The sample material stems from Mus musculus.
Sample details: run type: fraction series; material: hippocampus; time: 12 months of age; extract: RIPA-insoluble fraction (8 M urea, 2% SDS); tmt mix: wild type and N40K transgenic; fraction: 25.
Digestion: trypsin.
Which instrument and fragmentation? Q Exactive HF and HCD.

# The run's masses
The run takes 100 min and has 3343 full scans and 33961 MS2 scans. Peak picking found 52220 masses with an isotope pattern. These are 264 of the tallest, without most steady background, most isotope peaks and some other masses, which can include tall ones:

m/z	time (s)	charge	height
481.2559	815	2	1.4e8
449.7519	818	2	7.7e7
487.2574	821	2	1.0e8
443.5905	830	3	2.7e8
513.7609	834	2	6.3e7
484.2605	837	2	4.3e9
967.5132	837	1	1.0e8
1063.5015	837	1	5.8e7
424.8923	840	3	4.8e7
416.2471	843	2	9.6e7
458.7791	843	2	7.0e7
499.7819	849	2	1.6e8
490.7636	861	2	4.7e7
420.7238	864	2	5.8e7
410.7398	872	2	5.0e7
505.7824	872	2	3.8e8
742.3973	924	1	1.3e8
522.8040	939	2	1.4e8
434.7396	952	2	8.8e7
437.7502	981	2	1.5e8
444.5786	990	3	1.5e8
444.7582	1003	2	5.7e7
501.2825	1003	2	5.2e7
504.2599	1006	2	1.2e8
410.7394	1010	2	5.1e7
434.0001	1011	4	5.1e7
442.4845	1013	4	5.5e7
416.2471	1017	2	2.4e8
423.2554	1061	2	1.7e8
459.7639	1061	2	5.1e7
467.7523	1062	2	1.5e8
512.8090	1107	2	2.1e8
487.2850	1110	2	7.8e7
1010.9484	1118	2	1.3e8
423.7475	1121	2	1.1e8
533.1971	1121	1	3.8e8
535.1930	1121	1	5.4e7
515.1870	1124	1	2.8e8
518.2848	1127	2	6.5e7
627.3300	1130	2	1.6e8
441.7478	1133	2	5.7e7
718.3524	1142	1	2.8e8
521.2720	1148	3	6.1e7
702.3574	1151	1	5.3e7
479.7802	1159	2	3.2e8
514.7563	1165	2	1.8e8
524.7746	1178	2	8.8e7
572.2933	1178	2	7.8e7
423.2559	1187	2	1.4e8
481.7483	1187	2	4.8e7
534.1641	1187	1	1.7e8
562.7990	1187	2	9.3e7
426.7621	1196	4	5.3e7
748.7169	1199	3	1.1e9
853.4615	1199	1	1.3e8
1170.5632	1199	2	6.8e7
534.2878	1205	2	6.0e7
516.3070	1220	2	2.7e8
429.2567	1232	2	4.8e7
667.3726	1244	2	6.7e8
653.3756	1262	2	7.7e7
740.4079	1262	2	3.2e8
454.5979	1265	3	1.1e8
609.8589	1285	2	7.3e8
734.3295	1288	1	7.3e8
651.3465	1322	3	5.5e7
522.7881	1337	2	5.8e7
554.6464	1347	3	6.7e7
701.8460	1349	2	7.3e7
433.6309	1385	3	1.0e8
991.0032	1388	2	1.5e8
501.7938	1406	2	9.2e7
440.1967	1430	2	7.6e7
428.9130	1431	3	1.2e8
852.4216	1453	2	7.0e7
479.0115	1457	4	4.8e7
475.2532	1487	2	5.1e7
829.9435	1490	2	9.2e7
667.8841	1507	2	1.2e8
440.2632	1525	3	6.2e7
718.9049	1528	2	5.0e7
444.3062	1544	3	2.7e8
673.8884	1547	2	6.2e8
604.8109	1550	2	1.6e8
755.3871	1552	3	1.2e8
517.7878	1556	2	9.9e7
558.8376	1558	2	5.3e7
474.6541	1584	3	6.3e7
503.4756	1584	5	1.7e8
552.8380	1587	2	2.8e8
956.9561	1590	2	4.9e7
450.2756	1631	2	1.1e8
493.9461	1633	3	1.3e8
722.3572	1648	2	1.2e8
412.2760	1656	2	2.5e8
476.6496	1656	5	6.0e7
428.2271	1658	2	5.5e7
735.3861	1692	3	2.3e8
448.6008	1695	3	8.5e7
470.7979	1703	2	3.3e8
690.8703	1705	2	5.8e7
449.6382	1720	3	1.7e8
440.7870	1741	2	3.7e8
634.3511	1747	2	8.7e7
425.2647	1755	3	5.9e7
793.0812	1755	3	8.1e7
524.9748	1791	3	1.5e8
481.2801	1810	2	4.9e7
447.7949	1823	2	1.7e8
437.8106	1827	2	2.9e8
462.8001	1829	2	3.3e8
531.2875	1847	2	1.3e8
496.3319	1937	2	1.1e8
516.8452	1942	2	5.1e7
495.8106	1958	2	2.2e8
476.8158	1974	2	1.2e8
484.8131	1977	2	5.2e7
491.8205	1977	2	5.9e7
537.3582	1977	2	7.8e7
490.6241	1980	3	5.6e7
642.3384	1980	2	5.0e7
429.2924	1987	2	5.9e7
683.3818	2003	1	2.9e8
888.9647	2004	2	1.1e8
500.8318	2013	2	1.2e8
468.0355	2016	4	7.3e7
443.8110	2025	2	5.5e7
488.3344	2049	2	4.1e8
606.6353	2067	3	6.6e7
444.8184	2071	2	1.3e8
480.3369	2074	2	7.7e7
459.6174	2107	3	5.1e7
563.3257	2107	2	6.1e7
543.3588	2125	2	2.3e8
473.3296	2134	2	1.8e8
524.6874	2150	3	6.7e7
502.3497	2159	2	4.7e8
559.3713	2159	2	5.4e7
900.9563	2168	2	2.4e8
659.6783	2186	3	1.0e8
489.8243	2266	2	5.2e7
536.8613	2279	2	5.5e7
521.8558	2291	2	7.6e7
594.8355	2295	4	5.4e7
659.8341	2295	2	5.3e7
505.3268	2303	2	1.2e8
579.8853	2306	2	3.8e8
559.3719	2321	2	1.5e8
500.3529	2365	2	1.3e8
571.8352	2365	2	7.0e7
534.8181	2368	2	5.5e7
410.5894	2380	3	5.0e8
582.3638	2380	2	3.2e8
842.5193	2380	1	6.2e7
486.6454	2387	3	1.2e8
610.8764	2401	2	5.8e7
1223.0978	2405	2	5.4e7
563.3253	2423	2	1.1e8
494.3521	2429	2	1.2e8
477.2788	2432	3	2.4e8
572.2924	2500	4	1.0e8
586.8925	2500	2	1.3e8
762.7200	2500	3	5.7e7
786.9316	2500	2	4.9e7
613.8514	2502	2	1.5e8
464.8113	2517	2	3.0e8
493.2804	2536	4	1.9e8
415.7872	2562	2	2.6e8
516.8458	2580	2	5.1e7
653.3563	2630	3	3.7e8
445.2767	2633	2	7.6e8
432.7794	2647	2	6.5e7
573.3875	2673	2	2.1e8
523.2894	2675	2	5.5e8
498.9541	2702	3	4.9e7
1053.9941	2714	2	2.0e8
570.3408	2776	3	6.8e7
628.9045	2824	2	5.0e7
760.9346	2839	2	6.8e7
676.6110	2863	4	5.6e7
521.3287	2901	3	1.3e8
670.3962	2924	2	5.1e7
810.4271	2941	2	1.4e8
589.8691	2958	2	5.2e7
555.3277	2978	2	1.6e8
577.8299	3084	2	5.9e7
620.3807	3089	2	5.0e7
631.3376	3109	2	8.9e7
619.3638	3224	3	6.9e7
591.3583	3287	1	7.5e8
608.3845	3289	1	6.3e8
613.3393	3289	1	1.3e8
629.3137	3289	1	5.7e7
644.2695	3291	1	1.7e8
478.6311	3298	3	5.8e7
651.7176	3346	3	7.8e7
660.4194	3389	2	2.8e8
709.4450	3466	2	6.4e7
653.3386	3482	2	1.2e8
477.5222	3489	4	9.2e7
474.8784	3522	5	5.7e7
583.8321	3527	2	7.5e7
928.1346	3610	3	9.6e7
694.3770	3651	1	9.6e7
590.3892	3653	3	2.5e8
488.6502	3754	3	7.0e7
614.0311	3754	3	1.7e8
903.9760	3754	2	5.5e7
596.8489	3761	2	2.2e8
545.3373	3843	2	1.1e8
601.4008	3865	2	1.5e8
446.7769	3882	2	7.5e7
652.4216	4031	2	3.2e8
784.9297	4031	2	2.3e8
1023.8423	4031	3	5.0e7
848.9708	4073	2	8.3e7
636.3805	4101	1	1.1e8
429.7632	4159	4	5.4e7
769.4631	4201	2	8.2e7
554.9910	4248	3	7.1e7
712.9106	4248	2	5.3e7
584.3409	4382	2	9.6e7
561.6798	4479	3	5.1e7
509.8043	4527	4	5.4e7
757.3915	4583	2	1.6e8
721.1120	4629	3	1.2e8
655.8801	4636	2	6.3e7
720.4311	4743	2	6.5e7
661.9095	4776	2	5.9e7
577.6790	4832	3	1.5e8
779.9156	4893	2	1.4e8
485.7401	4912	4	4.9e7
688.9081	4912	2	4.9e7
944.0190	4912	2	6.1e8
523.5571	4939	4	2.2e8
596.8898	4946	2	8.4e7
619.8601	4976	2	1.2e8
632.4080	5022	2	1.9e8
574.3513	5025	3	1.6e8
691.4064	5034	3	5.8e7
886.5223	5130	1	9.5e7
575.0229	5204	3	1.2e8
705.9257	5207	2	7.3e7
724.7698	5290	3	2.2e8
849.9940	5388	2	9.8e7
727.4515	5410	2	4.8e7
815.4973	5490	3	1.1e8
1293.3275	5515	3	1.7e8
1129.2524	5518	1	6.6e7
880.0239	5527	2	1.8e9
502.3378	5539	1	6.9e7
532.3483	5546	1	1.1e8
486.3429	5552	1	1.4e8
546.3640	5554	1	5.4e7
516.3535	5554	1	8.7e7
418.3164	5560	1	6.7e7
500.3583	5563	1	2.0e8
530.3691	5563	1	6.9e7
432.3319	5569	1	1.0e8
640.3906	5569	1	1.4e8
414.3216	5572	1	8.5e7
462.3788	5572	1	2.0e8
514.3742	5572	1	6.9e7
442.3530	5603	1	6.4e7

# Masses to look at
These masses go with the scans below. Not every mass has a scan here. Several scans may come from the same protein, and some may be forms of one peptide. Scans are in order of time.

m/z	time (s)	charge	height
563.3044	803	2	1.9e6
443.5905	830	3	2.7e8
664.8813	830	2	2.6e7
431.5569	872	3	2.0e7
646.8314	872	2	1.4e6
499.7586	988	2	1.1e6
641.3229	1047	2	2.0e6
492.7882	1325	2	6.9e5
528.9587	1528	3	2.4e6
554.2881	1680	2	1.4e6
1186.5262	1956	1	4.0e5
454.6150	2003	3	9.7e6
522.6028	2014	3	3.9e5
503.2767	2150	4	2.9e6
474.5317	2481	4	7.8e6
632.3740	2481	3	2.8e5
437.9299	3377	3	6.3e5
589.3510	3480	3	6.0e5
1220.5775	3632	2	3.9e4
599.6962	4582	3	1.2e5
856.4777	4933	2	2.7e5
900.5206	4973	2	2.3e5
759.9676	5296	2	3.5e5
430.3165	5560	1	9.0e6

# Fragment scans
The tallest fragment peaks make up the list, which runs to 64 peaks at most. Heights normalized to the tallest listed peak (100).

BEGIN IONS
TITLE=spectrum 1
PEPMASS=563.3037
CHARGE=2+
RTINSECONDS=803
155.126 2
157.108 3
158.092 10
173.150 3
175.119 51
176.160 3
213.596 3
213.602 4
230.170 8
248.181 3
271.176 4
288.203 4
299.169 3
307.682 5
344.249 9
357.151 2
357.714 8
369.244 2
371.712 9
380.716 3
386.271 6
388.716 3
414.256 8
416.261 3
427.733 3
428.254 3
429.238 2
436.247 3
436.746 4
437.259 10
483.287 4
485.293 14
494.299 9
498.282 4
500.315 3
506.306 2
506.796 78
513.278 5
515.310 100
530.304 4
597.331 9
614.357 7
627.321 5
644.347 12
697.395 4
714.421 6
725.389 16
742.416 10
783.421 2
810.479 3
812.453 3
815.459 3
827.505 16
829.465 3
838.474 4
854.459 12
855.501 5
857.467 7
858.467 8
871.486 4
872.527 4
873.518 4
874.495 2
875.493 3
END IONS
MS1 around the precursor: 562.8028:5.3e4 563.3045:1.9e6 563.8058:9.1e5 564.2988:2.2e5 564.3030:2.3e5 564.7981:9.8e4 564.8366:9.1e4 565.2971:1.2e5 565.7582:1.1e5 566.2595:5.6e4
Best match: not identified

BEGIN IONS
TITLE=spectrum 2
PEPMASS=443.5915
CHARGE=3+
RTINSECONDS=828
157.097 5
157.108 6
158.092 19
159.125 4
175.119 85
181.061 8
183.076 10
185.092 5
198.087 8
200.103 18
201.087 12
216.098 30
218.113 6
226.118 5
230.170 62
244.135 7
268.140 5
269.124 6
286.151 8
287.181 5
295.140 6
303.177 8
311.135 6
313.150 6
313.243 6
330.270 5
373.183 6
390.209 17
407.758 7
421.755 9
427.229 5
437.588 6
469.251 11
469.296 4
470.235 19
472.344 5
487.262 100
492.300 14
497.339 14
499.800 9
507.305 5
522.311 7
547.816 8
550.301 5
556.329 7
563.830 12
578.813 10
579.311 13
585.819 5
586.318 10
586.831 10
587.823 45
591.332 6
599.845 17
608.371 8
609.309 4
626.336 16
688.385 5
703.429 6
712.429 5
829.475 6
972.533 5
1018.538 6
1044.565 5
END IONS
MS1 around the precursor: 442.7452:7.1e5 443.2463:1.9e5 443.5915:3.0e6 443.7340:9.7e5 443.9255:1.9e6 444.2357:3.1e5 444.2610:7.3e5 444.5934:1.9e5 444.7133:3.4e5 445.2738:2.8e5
Best match: (+42.01)-ASQK(+229.16)RPSQR - 0.99
Marked peaks:
  157.10 internal PS-CO
  157.11 y1-H2O
  158.09 y1-NH3
  175.12 y1
  183.08 b2-H2O
  185.09 internal PS
  198.09 internal SQ-H2O
  201.09 b2
  216.10 internal SQ
  230.17 cleaved tag
  244.14 y4 2+
  286.15 y2-NH3
  295.14 internal PSQ-H2O
  303.18 y2
  311.14 b3-H2O
  313.15 internal PSQ
  373.18 y3-NH3
  390.21 y3
  421.76 b5 2+
  437.59 parent-H2O 3+
  469.25 y4-H2O
  470.24 y4-NH3
  487.26 y4
  492.30 y6-NH3 2+
  556.33 y7-NH3 2+
  599.85 y8-NH3 2+
  626.34 y5-NH3

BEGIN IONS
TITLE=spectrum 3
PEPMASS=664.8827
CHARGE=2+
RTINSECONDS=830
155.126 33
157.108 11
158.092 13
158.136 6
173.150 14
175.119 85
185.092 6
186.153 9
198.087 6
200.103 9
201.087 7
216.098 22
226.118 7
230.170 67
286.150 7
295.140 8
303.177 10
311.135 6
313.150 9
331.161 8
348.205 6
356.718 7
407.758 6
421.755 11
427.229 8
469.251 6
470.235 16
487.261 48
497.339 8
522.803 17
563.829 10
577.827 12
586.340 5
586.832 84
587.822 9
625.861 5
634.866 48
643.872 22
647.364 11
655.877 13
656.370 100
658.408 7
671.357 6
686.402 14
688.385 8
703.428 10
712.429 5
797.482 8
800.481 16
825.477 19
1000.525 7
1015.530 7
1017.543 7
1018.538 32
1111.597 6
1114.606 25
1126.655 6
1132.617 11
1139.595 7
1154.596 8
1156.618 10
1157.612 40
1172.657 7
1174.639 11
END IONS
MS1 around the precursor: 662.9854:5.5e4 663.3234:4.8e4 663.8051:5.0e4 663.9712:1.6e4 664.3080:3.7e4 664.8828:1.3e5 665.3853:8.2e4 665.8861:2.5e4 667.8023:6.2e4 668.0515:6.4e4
The same neutral mass as scan 2, at another charge and at about the same time. The peaks in common include that scan's b2, b5 2+, y1, y2 and y4.
Best match: (+42.01)-ASQK(+229.16)RPSQR - 0.99
Marked peaks:
  157.11 y1-H2O
  158.09 y1-NH3
  175.12 y1
  201.09 b2
  230.17 cleaved tag
  286.15 y2-NH3
  295.14 internal PSQ-H2O
  303.18 y2
  311.14 b3-H2O
  313.15 internal PSQ
  421.76 b5 2+
  469.25 y4-H2O
  470.24 y4-NH3
  487.26 y4
  577.83 b8 2+
  655.88 parent-H2O 2+
  656.37 parent-NH3 2+
  658.41 a4
  686.40 b4
  825.48 b5-NH3

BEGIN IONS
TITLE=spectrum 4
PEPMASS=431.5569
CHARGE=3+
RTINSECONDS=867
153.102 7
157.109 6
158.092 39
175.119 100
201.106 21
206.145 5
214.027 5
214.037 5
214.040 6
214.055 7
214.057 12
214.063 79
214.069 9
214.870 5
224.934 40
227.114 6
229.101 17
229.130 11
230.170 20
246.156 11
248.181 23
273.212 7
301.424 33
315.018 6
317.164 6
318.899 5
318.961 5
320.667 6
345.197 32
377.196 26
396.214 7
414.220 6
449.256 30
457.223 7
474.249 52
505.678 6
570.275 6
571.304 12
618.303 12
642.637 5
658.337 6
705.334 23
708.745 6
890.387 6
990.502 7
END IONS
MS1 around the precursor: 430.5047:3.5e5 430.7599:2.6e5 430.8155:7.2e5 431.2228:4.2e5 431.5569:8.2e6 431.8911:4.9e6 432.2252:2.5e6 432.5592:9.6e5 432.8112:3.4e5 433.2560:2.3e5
Best match: (+229.16)-DSRSGSPMAR - 0.99
Marked peaks:
  157.11 y1-H2O
  158.09 y1-NH3
  175.12 y1
  201.11 internal PM-CO
  229.10 internal PM
  229.13 y2-NH3
  230.17 cleaved tag
  246.16 y2
  345.20 b1
  377.20 y3
  414.22 b2-H2O
  457.22 y4-NH3
  474.25 y4
  571.30 b3-NH3
  618.30 y6
  658.34 b4-NH3
  705.33 y7

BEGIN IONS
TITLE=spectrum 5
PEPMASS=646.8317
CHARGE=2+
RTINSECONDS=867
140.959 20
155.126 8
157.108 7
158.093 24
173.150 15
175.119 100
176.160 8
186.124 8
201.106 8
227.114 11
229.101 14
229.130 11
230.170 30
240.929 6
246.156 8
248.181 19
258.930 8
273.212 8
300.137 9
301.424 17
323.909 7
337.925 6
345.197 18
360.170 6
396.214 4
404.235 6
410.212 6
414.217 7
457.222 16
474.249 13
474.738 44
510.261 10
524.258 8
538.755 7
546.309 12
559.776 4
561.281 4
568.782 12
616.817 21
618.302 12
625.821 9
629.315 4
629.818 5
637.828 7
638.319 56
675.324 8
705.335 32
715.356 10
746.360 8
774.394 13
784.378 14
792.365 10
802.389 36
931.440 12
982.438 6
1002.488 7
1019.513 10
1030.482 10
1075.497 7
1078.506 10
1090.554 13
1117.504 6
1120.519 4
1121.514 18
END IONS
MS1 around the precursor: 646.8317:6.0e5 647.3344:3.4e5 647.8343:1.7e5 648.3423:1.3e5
The same neutral mass as scan 4, at another charge and at about the same time. Recurring here: that scan's b1, y1, y2, y4, y6 and y7.
Best match: (+229.16)-DSRSGSPMAR - 0.99
Marked peaks:
  157.11 y1-H2O
  158.09 y1-NH3
  175.12 y1
  201.11 internal PM-CO
  229.10 internal PM
  229.13 y2-NH3
  230.17 cleaved tag
  246.16 y2
  300.14 internal PMA
  345.20 b1
  360.17 y3-NH3
  404.24 a2
  410.21 b6 2+
  414.22 b2-H2O
  457.22 y4-NH3
  474.25 y4
  474.74 y9 2+
  524.26 b8 2+
  559.78 b9 2+
  561.28 y5
  618.30 y6
  637.83 parent-H2O 2+
  638.32 parent-NH3 2+
  705.34 y7
  715.36 b5-NH3
  802.39 b6-NH3
  931.44 y9-NH3
  1030.48 b8-NH3

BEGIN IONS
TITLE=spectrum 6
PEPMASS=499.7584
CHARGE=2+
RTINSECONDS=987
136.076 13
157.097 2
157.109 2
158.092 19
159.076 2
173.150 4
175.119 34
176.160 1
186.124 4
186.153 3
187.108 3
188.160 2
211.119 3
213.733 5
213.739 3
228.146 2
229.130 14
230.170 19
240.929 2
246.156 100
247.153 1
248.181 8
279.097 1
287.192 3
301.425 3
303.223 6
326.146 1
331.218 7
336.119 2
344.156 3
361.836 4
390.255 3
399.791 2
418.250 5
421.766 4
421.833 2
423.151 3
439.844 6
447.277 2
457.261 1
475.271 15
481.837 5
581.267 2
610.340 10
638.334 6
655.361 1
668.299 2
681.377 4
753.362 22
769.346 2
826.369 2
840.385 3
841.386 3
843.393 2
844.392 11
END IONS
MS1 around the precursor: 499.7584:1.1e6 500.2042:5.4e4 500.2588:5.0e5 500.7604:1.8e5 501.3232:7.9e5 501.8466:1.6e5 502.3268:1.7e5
Best match: (+229.16)-TSGYDAR - 0.99
Marked peaks:
  136.08 Imm-Y
  157.11 y1-H2O
  158.09 y1-NH3
  175.12 y1
  228.15 y2-H2O
  229.13 y2-NH3
  230.17 cleaved tag
  246.16 y2
  279.10 internal YD
  303.22 a1
  331.22 b1
  336.12 internal GYD
  344.16 y3-NH3
  390.26 a2
  418.25 b2
  423.15 internal SGYD
  447.28 a3
  457.26 b3-H2O
  475.27 b3
  581.27 y5
  610.34 a4
  638.33 b4
  668.30 y6
  753.36 b5

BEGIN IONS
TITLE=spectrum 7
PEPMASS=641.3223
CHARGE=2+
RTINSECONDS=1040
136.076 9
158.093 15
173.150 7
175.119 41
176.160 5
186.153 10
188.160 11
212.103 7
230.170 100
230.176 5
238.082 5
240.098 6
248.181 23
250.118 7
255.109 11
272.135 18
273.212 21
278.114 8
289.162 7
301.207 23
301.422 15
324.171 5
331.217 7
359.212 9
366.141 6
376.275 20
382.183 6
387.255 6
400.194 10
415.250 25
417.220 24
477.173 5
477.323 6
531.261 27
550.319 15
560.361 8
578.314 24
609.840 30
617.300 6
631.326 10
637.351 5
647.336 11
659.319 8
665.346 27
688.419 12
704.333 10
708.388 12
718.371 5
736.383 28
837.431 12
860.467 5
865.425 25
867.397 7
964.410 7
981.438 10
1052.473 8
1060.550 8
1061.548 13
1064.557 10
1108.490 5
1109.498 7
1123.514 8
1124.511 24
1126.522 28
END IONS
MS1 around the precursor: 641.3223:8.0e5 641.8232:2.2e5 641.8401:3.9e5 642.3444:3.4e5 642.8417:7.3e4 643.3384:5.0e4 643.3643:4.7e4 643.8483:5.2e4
Best match: (+229.16)-ANYSAEQNR - 0.99
Marked peaks:
  136.08 Imm-Y
  158.09 y1-NH3
  175.12 y1
  230.17 cleaved tag
  250.12 internal NY-CO
  272.14 y2-NH3
  273.21 a1
  278.11 internal NY
  289.16 y2
  301.21 b1
  387.26 a2
  400.19 y3-NH3
  415.25 b2
  417.22 y3
  550.32 a3
  578.31 b3
  617.30 y5
  637.35 a4
  647.34 b4-H2O
  665.35 b4
  704.33 y6
  708.39 a5
  718.37 b5-H2O
  736.38 b5
  837.43 a6
  865.43 b6
  867.40 y7
  964.41 y8-NH3
  981.44 y8

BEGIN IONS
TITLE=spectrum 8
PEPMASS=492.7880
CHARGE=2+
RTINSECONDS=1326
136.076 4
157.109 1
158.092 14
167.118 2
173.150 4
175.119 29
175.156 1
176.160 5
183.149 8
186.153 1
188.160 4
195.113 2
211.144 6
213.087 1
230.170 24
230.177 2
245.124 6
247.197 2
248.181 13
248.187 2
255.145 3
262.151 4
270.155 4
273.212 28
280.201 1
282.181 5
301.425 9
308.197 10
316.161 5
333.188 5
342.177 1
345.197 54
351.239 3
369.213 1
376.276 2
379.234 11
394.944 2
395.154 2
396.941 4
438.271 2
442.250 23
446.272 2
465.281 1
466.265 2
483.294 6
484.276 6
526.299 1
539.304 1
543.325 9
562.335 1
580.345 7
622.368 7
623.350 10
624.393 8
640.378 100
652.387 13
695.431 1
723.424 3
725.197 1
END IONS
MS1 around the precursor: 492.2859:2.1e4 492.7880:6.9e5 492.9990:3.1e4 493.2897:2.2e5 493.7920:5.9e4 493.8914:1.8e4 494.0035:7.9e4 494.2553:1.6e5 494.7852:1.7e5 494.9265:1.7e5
Best match: (+229.16)-DPPIASR - 0.99
Marked peaks:
  157.11 y1-H2O
  158.09 y1-NH3
  167.12 internal PP-CO
  175.12 y1
  183.15 internal PI-CO
  195.11 internal PP
  211.14 internal PI
  230.17 cleaved tag
  245.12 y2-NH3
  262.15 y2
  282.18 internal PIA
  308.20 internal PPI
  316.16 y3-NH3
  333.19 y3
  345.20 b1
  369.21 internal PIAS
  379.23 internal PPIA
  442.25 b2
  446.27 y4
  466.27 internal PPIAS
  484.28 parent-NH3 2+
  526.30 y5-NH3
  539.30 b3
  543.33 y5
  622.37 y6-H2O
  623.35 y6-NH3
  624.39 a4
  640.38 y6
  652.39 b4
  695.43 a5
  723.42 b5

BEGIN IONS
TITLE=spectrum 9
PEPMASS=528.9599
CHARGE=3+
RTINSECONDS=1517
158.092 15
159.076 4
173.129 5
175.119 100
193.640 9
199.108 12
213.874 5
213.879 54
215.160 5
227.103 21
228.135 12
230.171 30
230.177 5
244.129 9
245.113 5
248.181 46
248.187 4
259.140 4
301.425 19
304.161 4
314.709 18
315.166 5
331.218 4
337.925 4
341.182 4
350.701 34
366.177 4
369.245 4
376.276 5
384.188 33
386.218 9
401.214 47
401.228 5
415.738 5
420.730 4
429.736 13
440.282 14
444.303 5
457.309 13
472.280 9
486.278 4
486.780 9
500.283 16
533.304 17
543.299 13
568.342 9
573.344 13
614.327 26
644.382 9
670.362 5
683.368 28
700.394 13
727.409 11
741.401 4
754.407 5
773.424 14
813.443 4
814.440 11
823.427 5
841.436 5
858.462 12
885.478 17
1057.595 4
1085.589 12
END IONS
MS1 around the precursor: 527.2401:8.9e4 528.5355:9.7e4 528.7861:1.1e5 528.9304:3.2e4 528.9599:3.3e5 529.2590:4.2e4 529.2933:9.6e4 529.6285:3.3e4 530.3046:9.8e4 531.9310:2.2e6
Best match: (+229.16)-RAQDASLNVPER - 0.99
Marked peaks:
  158.09 y1-NH3
  159.08 internal AS
  175.12 y1
  193.64 b1 2+
  199.11 internal PE-CO
  227.10 internal PE
  228.14 internal LN
  230.17 cleaved tag
  304.16 y2
  315.17 internal SLN
  350.70 b4 2+
  384.19 y3-NH3
  386.22 b5 2+
  401.21 y3
  420.73 b6-H2O 2+
  429.74 b6 2+
  440.28 b2-NH3
  457.31 b2
  486.28 b7 2+
  500.28 y4
  543.30 b8 2+
  568.34 b3-NH3
  614.33 y5
  683.37 b4-NH3
  700.39 b4
  727.41 y6
  754.41 b5-NH3
  814.44 y7
  841.44 b6-NH3
  858.46 b6
  885.48 y8
  1057.60 a8
  1085.59 b8
Likely also present: (+229.16)-TIEAEAAHGTVTR [z=3] - b2 444.30, y5 533.30, b3 573.34, b4 644.38, y6 670.36, y7 741.40, b5 773.42

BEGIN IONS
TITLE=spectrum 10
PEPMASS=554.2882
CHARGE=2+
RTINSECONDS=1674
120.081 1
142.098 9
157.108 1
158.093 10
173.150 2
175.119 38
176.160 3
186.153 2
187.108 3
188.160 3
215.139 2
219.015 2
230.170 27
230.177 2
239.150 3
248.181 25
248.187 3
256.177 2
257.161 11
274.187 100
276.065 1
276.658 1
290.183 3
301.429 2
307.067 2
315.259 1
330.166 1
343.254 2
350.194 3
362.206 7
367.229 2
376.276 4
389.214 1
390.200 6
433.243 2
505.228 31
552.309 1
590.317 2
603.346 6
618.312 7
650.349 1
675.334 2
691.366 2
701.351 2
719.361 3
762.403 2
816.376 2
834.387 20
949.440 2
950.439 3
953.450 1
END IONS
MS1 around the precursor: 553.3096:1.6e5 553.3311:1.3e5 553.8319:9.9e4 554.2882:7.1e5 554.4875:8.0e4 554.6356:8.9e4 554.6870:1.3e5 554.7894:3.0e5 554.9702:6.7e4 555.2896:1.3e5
Best match: (+229.16)-C(+57.02)DLTDVR - 0.99
Marked peaks:
  157.11 y1-H2O
  158.09 y1-NH3
  175.12 y1
  215.14 internal LT
  230.17 cleaved tag
  256.18 y2-H2O
  257.16 y2-NH3
  274.19 y2
  330.17 internal DLT
  362.21 a1
  389.21 y3
  390.20 b1
  505.23 b2
  590.32 a3
  603.35 y5
  618.31 b3
  691.37 a4
  701.35 b4-H2O
  719.36 b4
  816.38 b5-H2O
  834.39 b5

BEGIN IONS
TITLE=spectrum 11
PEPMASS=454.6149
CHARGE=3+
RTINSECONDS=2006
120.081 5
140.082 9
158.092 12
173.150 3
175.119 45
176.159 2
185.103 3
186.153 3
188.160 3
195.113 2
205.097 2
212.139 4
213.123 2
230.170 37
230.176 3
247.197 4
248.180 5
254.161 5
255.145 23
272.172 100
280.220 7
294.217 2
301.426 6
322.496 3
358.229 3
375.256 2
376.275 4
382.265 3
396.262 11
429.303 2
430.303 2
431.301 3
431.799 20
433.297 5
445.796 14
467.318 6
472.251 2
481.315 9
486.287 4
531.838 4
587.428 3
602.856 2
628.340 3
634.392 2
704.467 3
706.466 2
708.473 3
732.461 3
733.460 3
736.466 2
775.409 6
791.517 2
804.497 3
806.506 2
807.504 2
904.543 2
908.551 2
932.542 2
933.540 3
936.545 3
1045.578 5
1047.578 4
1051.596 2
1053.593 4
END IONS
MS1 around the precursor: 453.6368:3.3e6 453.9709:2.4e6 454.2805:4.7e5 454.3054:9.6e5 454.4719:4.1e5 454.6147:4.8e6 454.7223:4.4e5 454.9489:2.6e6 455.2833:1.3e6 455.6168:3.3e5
Best match: (+229.16)-K(+229.16)FGGPLER - 0.90
Marked peaks:
  120.08 Imm-F
  158.09 y1-NH3
  175.12 y1
  230.17 cleaved tag
  294.22 b1 2+
  396.26 b3 2+
  587.43 b1
  628.34 y6
  775.41 y7
  791.52 b3

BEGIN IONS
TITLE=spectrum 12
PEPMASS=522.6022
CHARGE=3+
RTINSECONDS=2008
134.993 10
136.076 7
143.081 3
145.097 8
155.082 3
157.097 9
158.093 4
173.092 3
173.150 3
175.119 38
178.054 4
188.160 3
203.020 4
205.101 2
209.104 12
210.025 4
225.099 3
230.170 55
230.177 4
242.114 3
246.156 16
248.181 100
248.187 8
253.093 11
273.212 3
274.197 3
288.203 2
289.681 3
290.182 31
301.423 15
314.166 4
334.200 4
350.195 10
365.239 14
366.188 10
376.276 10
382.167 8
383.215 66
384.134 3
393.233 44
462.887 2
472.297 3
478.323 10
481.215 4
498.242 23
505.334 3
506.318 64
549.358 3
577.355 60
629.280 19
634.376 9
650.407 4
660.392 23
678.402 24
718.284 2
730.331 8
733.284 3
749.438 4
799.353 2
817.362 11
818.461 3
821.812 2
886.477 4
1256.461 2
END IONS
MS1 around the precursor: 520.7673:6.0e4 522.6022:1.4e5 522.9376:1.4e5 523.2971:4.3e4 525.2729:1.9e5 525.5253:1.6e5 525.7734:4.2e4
Best match: (+229.16)-YLATASTMDHAR - 0.99
Marked peaks:
  136.08 Imm-Y
  145.10 internal AT-CO
  155.08 internal AT-H2O
  158.09 y1-NH3
  173.09 internal AT
  175.12 y1
  209.10 internal HA
  225.10 internal DH-CO
  230.17 cleaved tag
  246.16 y2
  253.09 internal DH
  365.24 a1
  366.19 y3-NH3
  383.22 y3
  384.13 internal MDH
  393.23 b1
  478.32 a2
  481.22 y4-NH3
  498.24 y4
  506.32 b2
  549.36 a3
  577.36 b3
  629.28 y5
  650.41 a4
  660.39 b4-H2O
  678.40 b4
  730.33 y6
  749.44 b5
  799.35 y7-H2O
  817.36 y7
  818.46 b6-H2O

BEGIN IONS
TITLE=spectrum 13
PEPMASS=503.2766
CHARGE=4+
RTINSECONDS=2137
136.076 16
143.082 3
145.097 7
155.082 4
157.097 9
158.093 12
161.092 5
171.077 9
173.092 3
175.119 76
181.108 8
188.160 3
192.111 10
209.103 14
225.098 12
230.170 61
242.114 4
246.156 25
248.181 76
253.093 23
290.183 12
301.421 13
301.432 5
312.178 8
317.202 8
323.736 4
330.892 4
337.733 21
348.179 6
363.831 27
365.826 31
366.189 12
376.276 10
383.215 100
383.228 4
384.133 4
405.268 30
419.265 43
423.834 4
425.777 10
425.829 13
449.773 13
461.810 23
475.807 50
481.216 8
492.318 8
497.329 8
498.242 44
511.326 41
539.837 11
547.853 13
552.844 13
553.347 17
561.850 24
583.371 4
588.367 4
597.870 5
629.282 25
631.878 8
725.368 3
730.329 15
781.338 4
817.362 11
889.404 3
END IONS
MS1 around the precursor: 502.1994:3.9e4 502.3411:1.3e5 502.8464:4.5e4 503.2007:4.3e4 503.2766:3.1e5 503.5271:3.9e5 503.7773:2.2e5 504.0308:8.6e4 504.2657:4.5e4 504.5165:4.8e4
Compared with scan 12, this peptide measures about 444.29 Da heavier. Recurring here: that scan's y1, y2, y3, y4, y5, y6 and y7.
Best match: (+229.16)-SK(+229.16)YLATASTMDHAR - 0.99
Marked peaks:
  136.08 Imm-Y
  145.10 internal AT-CO
  155.08 internal AT-H2O
  158.09 y1-NH3
  173.09 internal AT
  175.12 y1
  181.11 internal HA-CO
  192.11 y3 2+
  209.10 internal HA
  225.10 internal DH-CO
  230.17 cleaved tag
  246.16 y2
  253.09 internal DH
  317.20 b1
  337.73 b2 2+
  366.19 y3-NH3
  383.22 y3
  384.13 internal MDH
  419.27 b3 2+
  475.81 b4 2+
  481.22 y4-NH3
  498.24 y4
  511.33 b5 2+
  552.84 b6-H2O 2+
  553.35 b6-H2O 2+ isotope
  561.85 b6 2+
  588.37 b7-H2O 2+
  629.28 y5
  631.88 b8-H2O 2+
  730.33 y6
  817.36 y7

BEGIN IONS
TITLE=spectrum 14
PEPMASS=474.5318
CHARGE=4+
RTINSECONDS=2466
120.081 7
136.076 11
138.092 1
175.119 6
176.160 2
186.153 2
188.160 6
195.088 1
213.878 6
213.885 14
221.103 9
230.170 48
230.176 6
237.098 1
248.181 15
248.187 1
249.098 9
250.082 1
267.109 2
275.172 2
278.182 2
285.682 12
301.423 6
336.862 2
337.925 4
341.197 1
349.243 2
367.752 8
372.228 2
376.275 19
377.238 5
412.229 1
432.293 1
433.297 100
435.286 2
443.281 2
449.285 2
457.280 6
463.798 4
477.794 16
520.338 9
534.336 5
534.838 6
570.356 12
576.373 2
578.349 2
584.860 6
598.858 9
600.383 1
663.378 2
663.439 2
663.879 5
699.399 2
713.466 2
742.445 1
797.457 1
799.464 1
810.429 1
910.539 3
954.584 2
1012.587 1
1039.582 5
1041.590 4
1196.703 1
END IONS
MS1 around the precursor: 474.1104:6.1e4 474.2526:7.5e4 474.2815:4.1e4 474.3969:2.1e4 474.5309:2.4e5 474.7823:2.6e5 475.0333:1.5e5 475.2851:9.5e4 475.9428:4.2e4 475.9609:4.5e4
Best match: (+229.16)-FK(+229.16)YGIEEHGK(+229.16) - 0.99
Marked peaks:
  120.08 Imm-F
  136.08 Imm-Y
  195.09 internal HG
  230.17 cleaved tag
  249.10 internal EH-H2O
  267.11 internal EH
  285.68 y3 2+
  341.20 y4-H2O 2+
  349.24 a1
  367.75 b2 2+
  376.28 y1
  377.24 b1
  433.30 y2
  449.29 b3 2+
  477.79 b4 2+
  534.34 b5 2+
  534.84 b5 2+ isotope
  570.36 y3
  578.35 internal K(+229.16)YG
  598.86 b6 2+
  663.38 b7 2+
  699.40 y4
  810.43 y5-H2O
  954.58 b4
  1196.70 b6

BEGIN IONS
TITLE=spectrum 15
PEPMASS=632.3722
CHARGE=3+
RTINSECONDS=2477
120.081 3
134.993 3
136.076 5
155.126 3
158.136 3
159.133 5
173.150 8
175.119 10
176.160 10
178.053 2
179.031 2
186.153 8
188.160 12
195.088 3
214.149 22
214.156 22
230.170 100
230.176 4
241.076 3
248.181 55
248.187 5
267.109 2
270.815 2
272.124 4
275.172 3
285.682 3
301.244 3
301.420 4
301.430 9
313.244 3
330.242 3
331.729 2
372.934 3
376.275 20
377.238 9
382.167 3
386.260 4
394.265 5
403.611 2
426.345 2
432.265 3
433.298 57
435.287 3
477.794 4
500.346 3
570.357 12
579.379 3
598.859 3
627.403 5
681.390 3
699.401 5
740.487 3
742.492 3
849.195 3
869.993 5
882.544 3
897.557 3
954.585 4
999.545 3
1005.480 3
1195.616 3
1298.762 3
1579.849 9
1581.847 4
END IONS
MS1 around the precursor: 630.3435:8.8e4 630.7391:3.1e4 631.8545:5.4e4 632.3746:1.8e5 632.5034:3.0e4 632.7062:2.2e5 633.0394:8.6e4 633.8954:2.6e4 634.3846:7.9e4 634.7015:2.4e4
Same neutral mass as scan 14, at another charge and at about the same time. The peaks in common include that scan's b4, b4 2+, b6 2+, y1, y2, y3, y3 2+ and y4.
Best match: (+229.16)-FK(+229.16)YGIEEHGK(+229.16) - 0.99
Marked peaks:
  120.08 Imm-F
  136.08 Imm-Y
  230.17 cleaved tag
  285.68 y3 2+
  376.28 y1
  377.24 b1
  433.30 y2
  477.79 b4 2+
  570.36 y3
  598.86 b6 2+
  681.39 y4-H2O
  699.40 y4
  897.56 b3
  954.59 b4

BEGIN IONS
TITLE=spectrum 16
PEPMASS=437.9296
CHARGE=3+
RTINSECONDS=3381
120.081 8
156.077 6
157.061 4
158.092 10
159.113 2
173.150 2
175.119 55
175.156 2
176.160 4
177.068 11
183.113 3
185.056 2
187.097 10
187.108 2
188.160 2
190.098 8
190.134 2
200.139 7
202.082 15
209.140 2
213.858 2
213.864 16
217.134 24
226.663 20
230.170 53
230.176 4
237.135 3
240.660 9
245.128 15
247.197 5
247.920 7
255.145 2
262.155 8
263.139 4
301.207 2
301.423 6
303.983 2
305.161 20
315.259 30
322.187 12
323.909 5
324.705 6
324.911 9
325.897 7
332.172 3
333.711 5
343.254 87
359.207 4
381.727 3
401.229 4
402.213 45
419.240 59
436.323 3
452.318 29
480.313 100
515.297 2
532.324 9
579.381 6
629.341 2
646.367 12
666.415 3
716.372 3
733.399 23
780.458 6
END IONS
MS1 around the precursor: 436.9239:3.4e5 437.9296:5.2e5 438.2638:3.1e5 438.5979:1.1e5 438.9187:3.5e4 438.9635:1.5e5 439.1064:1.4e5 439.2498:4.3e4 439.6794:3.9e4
Best match: (+229.16)-LHVSNIPFR - 0.99
Marked peaks:
  120.08 Imm-F
  158.09 y1-NH3
  159.11 internal VS-CO
  175.12 y1
  187.11 internal VS
  202.08 internal SN
  209.14 internal HV-CO
  217.13 internal PF-CO
  230.17 cleaved tag
  237.14 internal HV
  240.66 b2 2+
  245.13 internal PF
  305.16 y2-NH3
  315.26 a1
  322.19 y2
  324.71 b4-H2O 2+
  333.71 b4 2+
  343.25 b1
  381.73 b5-H2O 2+
  401.23 y3-H2O
  402.21 y3-NH3
  419.24 y3
  452.32 a2
  480.31 b2
  515.30 y4-NH3
  532.32 y4
  579.38 b3
  629.34 y5-NH3
  646.37 y5
  666.42 b4
  716.37 y6-NH3
  733.40 y6
  780.46 b5

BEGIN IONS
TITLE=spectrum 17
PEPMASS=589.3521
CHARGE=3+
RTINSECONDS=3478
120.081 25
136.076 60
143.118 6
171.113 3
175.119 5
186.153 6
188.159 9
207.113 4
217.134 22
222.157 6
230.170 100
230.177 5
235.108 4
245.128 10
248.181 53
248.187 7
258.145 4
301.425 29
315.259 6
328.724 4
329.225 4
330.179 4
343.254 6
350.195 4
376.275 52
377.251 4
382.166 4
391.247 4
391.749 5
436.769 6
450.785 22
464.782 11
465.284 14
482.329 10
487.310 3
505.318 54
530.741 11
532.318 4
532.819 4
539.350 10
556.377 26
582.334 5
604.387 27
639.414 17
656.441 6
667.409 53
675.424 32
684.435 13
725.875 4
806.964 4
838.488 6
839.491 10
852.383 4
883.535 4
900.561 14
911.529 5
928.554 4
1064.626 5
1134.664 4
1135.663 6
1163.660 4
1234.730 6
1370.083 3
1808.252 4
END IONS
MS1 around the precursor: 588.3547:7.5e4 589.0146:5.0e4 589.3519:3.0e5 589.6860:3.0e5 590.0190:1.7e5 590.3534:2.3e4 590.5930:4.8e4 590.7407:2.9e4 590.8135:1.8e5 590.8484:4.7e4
Best match: (+229.16)-LRGQPFYAVEK(+229.16) - 0.99
Marked peaks:
  120.08 Imm-F
  136.08 Imm-Y
  143.12 internal AV-CO
  171.11 internal AV
  207.11 internal YA-CO
  217.13 internal PF-CO
  230.17 cleaved tag
  235.11 internal YA
  245.13 internal PF
  315.26 a1
  343.25 b1
  376.28 y1
  391.25 b5 2+
  464.78 b6 2+
  482.33 b2-NH3
  487.31 y2-H2O
  505.32 y2
  539.35 b3-NH3
  556.38 b3
  604.39 y3
  656.44 a4
  667.41 b4-NH3
  675.42 y4
  684.44 b4
  838.49 y5
  900.56 a6
  911.53 b6-NH3
  928.55 b6

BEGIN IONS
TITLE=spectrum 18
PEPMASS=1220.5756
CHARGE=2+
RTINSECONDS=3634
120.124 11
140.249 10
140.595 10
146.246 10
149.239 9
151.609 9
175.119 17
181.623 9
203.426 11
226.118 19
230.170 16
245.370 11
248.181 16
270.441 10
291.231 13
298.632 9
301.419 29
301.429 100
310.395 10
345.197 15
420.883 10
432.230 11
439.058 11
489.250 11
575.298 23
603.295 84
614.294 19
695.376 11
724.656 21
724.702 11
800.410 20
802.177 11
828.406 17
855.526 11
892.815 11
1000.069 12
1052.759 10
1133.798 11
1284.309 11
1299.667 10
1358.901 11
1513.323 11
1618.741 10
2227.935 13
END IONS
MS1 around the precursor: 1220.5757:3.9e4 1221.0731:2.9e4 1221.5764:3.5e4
Best match: (+229.16)-DSGNPQPLVNAQC(+57.02)TDEFYR - 0.90
Marked peaks:
  175.12 y1
  230.17 cleaved tag
  345.20 b1
  432.23 b2
  489.25 b3
  575.30 a4
  603.30 b4
  614.29 y4
  800.41 a6
  828.41 b6

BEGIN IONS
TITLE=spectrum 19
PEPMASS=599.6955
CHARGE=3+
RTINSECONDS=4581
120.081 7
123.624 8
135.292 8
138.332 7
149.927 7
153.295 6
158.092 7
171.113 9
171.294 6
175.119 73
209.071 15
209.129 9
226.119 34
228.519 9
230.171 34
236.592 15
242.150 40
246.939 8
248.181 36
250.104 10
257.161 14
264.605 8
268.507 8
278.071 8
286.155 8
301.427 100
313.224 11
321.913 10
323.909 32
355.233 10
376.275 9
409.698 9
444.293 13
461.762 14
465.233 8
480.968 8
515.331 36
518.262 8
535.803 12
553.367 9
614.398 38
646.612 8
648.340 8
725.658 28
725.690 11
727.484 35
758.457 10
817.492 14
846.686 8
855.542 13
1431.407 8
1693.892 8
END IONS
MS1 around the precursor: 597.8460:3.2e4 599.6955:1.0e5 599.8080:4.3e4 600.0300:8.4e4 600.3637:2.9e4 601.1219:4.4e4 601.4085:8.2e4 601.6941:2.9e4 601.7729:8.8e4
Best match: (+229.16)-RALMGSPQLVAAVVR - 0.99
Marked peaks:
  158.09 y1-NH3
  175.12 y1
  230.17 cleaved tag
  242.15 internal VAA
  257.16 y2-NH3
  355.23 internal LVAA
  444.29 y4
  515.33 y5
  535.80 b8 2+
  553.37 b3-NH3
  614.40 y6
  727.48 y7
  758.46 b5
  855.54 y8

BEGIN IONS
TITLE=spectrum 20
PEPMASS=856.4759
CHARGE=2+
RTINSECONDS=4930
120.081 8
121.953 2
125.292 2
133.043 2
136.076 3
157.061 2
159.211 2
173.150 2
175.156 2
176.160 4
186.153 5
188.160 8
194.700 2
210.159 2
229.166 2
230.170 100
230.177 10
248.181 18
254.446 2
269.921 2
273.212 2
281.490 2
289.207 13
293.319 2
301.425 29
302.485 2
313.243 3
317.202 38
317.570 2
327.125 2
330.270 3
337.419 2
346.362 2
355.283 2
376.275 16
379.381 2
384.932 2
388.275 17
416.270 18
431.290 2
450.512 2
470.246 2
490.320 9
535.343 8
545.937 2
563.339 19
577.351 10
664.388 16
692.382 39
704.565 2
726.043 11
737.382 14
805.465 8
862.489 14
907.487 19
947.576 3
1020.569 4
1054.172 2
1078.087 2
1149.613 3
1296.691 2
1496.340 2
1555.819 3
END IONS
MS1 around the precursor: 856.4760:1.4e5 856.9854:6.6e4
Best match: (+229.16)-SVFEIGLC(+57.02)SNK(+229.16) - 0.99
Marked peaks:
  120.08 Imm-F
  133.04 Imm-C(cam)
  230.17 cleaved tag
  289.21 a1
  317.20 b1
  376.28 y1
  388.28 a2
  416.27 b2
  490.32 y2
  535.34 a3
  563.34 b3
  577.35 y3
  664.39 a4
  692.38 b4
  737.38 y4
  805.47 b5
  862.49 b6
  907.49 y6
  1020.57 y7
  1149.61 y8
  1296.69 y9

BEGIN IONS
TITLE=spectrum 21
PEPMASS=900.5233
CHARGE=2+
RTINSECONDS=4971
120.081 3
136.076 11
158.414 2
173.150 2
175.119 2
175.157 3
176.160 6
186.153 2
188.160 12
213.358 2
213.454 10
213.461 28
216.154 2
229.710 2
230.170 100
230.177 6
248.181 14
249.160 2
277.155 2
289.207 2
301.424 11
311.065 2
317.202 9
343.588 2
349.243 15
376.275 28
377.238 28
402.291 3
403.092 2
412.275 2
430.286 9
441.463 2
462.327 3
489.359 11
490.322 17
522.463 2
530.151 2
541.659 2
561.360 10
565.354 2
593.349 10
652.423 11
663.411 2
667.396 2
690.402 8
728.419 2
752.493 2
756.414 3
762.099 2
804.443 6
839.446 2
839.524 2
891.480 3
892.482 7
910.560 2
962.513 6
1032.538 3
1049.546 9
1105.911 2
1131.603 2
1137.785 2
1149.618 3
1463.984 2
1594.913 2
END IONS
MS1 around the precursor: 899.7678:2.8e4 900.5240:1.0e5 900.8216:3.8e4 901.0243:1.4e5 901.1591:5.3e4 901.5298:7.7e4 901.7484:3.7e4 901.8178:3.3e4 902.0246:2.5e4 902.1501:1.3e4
Best match: (+229.16)-FLAENSASVYIK(+229.16) - 0.99
Marked peaks:
  120.08 Imm-F
  136.08 Imm-Y
  230.17 cleaved tag
  349.24 a1
  376.28 y1
  377.24 b1
  462.33 a2
  489.36 y2
  490.32 b2
  561.36 b3
  652.42 y3
  690.40 b4
  804.44 b5
  891.48 b6
  962.51 b7
  1049.55 b8

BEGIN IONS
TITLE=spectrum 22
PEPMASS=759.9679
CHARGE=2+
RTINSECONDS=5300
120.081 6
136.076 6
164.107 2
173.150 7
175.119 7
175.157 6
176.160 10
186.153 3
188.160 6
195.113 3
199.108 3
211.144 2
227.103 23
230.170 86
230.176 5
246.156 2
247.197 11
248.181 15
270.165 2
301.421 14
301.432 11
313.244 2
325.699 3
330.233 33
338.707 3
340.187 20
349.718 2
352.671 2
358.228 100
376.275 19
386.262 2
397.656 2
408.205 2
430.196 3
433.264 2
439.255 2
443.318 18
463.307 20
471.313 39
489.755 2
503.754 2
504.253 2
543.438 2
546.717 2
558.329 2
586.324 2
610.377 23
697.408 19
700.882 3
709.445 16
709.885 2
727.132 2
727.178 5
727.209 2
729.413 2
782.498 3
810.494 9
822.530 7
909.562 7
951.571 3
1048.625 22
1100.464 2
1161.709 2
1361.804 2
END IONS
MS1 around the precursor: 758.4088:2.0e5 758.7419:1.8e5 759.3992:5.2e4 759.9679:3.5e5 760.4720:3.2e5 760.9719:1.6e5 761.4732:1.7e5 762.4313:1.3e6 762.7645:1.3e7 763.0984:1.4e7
Best match: (+229.16)-QLPEIVFSK(+229.16) - 0.99
Marked peaks:
  120.08 Imm-F
  199.11 internal PE-CO
  211.14 internal LP
  227.10 internal PE
  230.17 cleaved tag
  330.23 a1
  340.19 internal LPE
  358.23 b1
  376.28 y1
  439.26 internal PEIV
  443.32 a2
  463.31 y2
  471.31 b2
  586.32 internal PEIVF
  610.38 y3
  697.41 b4
  709.45 y4
  782.50 a5
  810.49 b5
  822.53 y5
  909.56 b6
  951.57 y6
  1048.63 y7
  1161.71 y8

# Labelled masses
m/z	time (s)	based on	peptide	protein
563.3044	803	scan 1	unlabelled	-
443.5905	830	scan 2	(+42.01)-ASQK(+229.16)RPSQR	Mbp
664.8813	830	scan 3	(+42.01)-ASQK(+229.16)RPSQR	Mbp
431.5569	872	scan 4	(+229.16)-DSRSGSPMAR	Mbp
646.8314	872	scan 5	(+229.16)-DSRSGSPMAR	Mbp
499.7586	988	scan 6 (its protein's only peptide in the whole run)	(+229.16)-TSGYDAR	Glra1 (or a close relative) (rests on one peptide)
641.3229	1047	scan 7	(+229.16)-ANYSAEQNR	Gja1
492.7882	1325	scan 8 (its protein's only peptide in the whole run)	(+229.16)-DPPIASR	Tro (rests on one peptide)
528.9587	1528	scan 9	(+229.16)-RAQDASLNVPER	Mybbp1a
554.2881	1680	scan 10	(+229.16)-C(+57.02)DLTDVR	Rab22a
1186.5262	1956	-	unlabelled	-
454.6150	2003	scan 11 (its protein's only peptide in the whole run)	(+229.16)-K(+229.16)FGGPLER	Chd1 (rests on one peptide)
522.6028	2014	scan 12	(+229.16)-YLATASTMDHAR	Mbp
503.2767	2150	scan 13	(+229.16)-SK(+229.16)YLATASTMDHAR	Mbp
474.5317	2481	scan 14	(+229.16)-FK(+229.16)YGIEEHGK(+229.16)	Gja1
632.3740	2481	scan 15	(+229.16)-FK(+229.16)YGIEEHGK(+229.16)	Gja1
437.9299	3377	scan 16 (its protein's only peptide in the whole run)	(+229.16)-LHVSNIPFR	Rbfox1 (or a close relative) (rests on one peptide)
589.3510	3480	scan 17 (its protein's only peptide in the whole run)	(+229.16)-LRGQPFYAVEK(+229.16)	Lpp (rests on one peptide)
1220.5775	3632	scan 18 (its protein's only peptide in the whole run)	(+229.16)-DSGNPQPLVNAQC(+57.02)TDEFYR	Trpv2 (rests on one peptide)
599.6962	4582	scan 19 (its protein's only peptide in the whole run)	(+229.16)-RALMGSPQLVAAVVR	Jup (rests on one peptide)
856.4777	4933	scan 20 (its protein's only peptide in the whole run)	(+229.16)-SVFEIGLC(+57.02)SNK(+229.16)	Atp2c1 (rests on one peptide)
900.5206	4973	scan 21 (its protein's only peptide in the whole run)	(+229.16)-FLAENSASVYIK(+229.16)	Cul3 (rests on one peptide)
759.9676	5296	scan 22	(+229.16)-QLPEIVFSK(+229.16)	Gpr107
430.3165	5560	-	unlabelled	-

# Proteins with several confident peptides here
- Scans 2, 3, 4, 5, 12 and 13: 4 peptides of Myelin basic protein (Mbp, P04370). These scans cover residues 135-157 and 240-249 of its 250 residues.
- Scans 7, 14 and 15: 2 peptides of Gap junction alpha-1 protein (Gja1, P23242). These scans cover residues 135-144 and 311-319 of its 382 residues.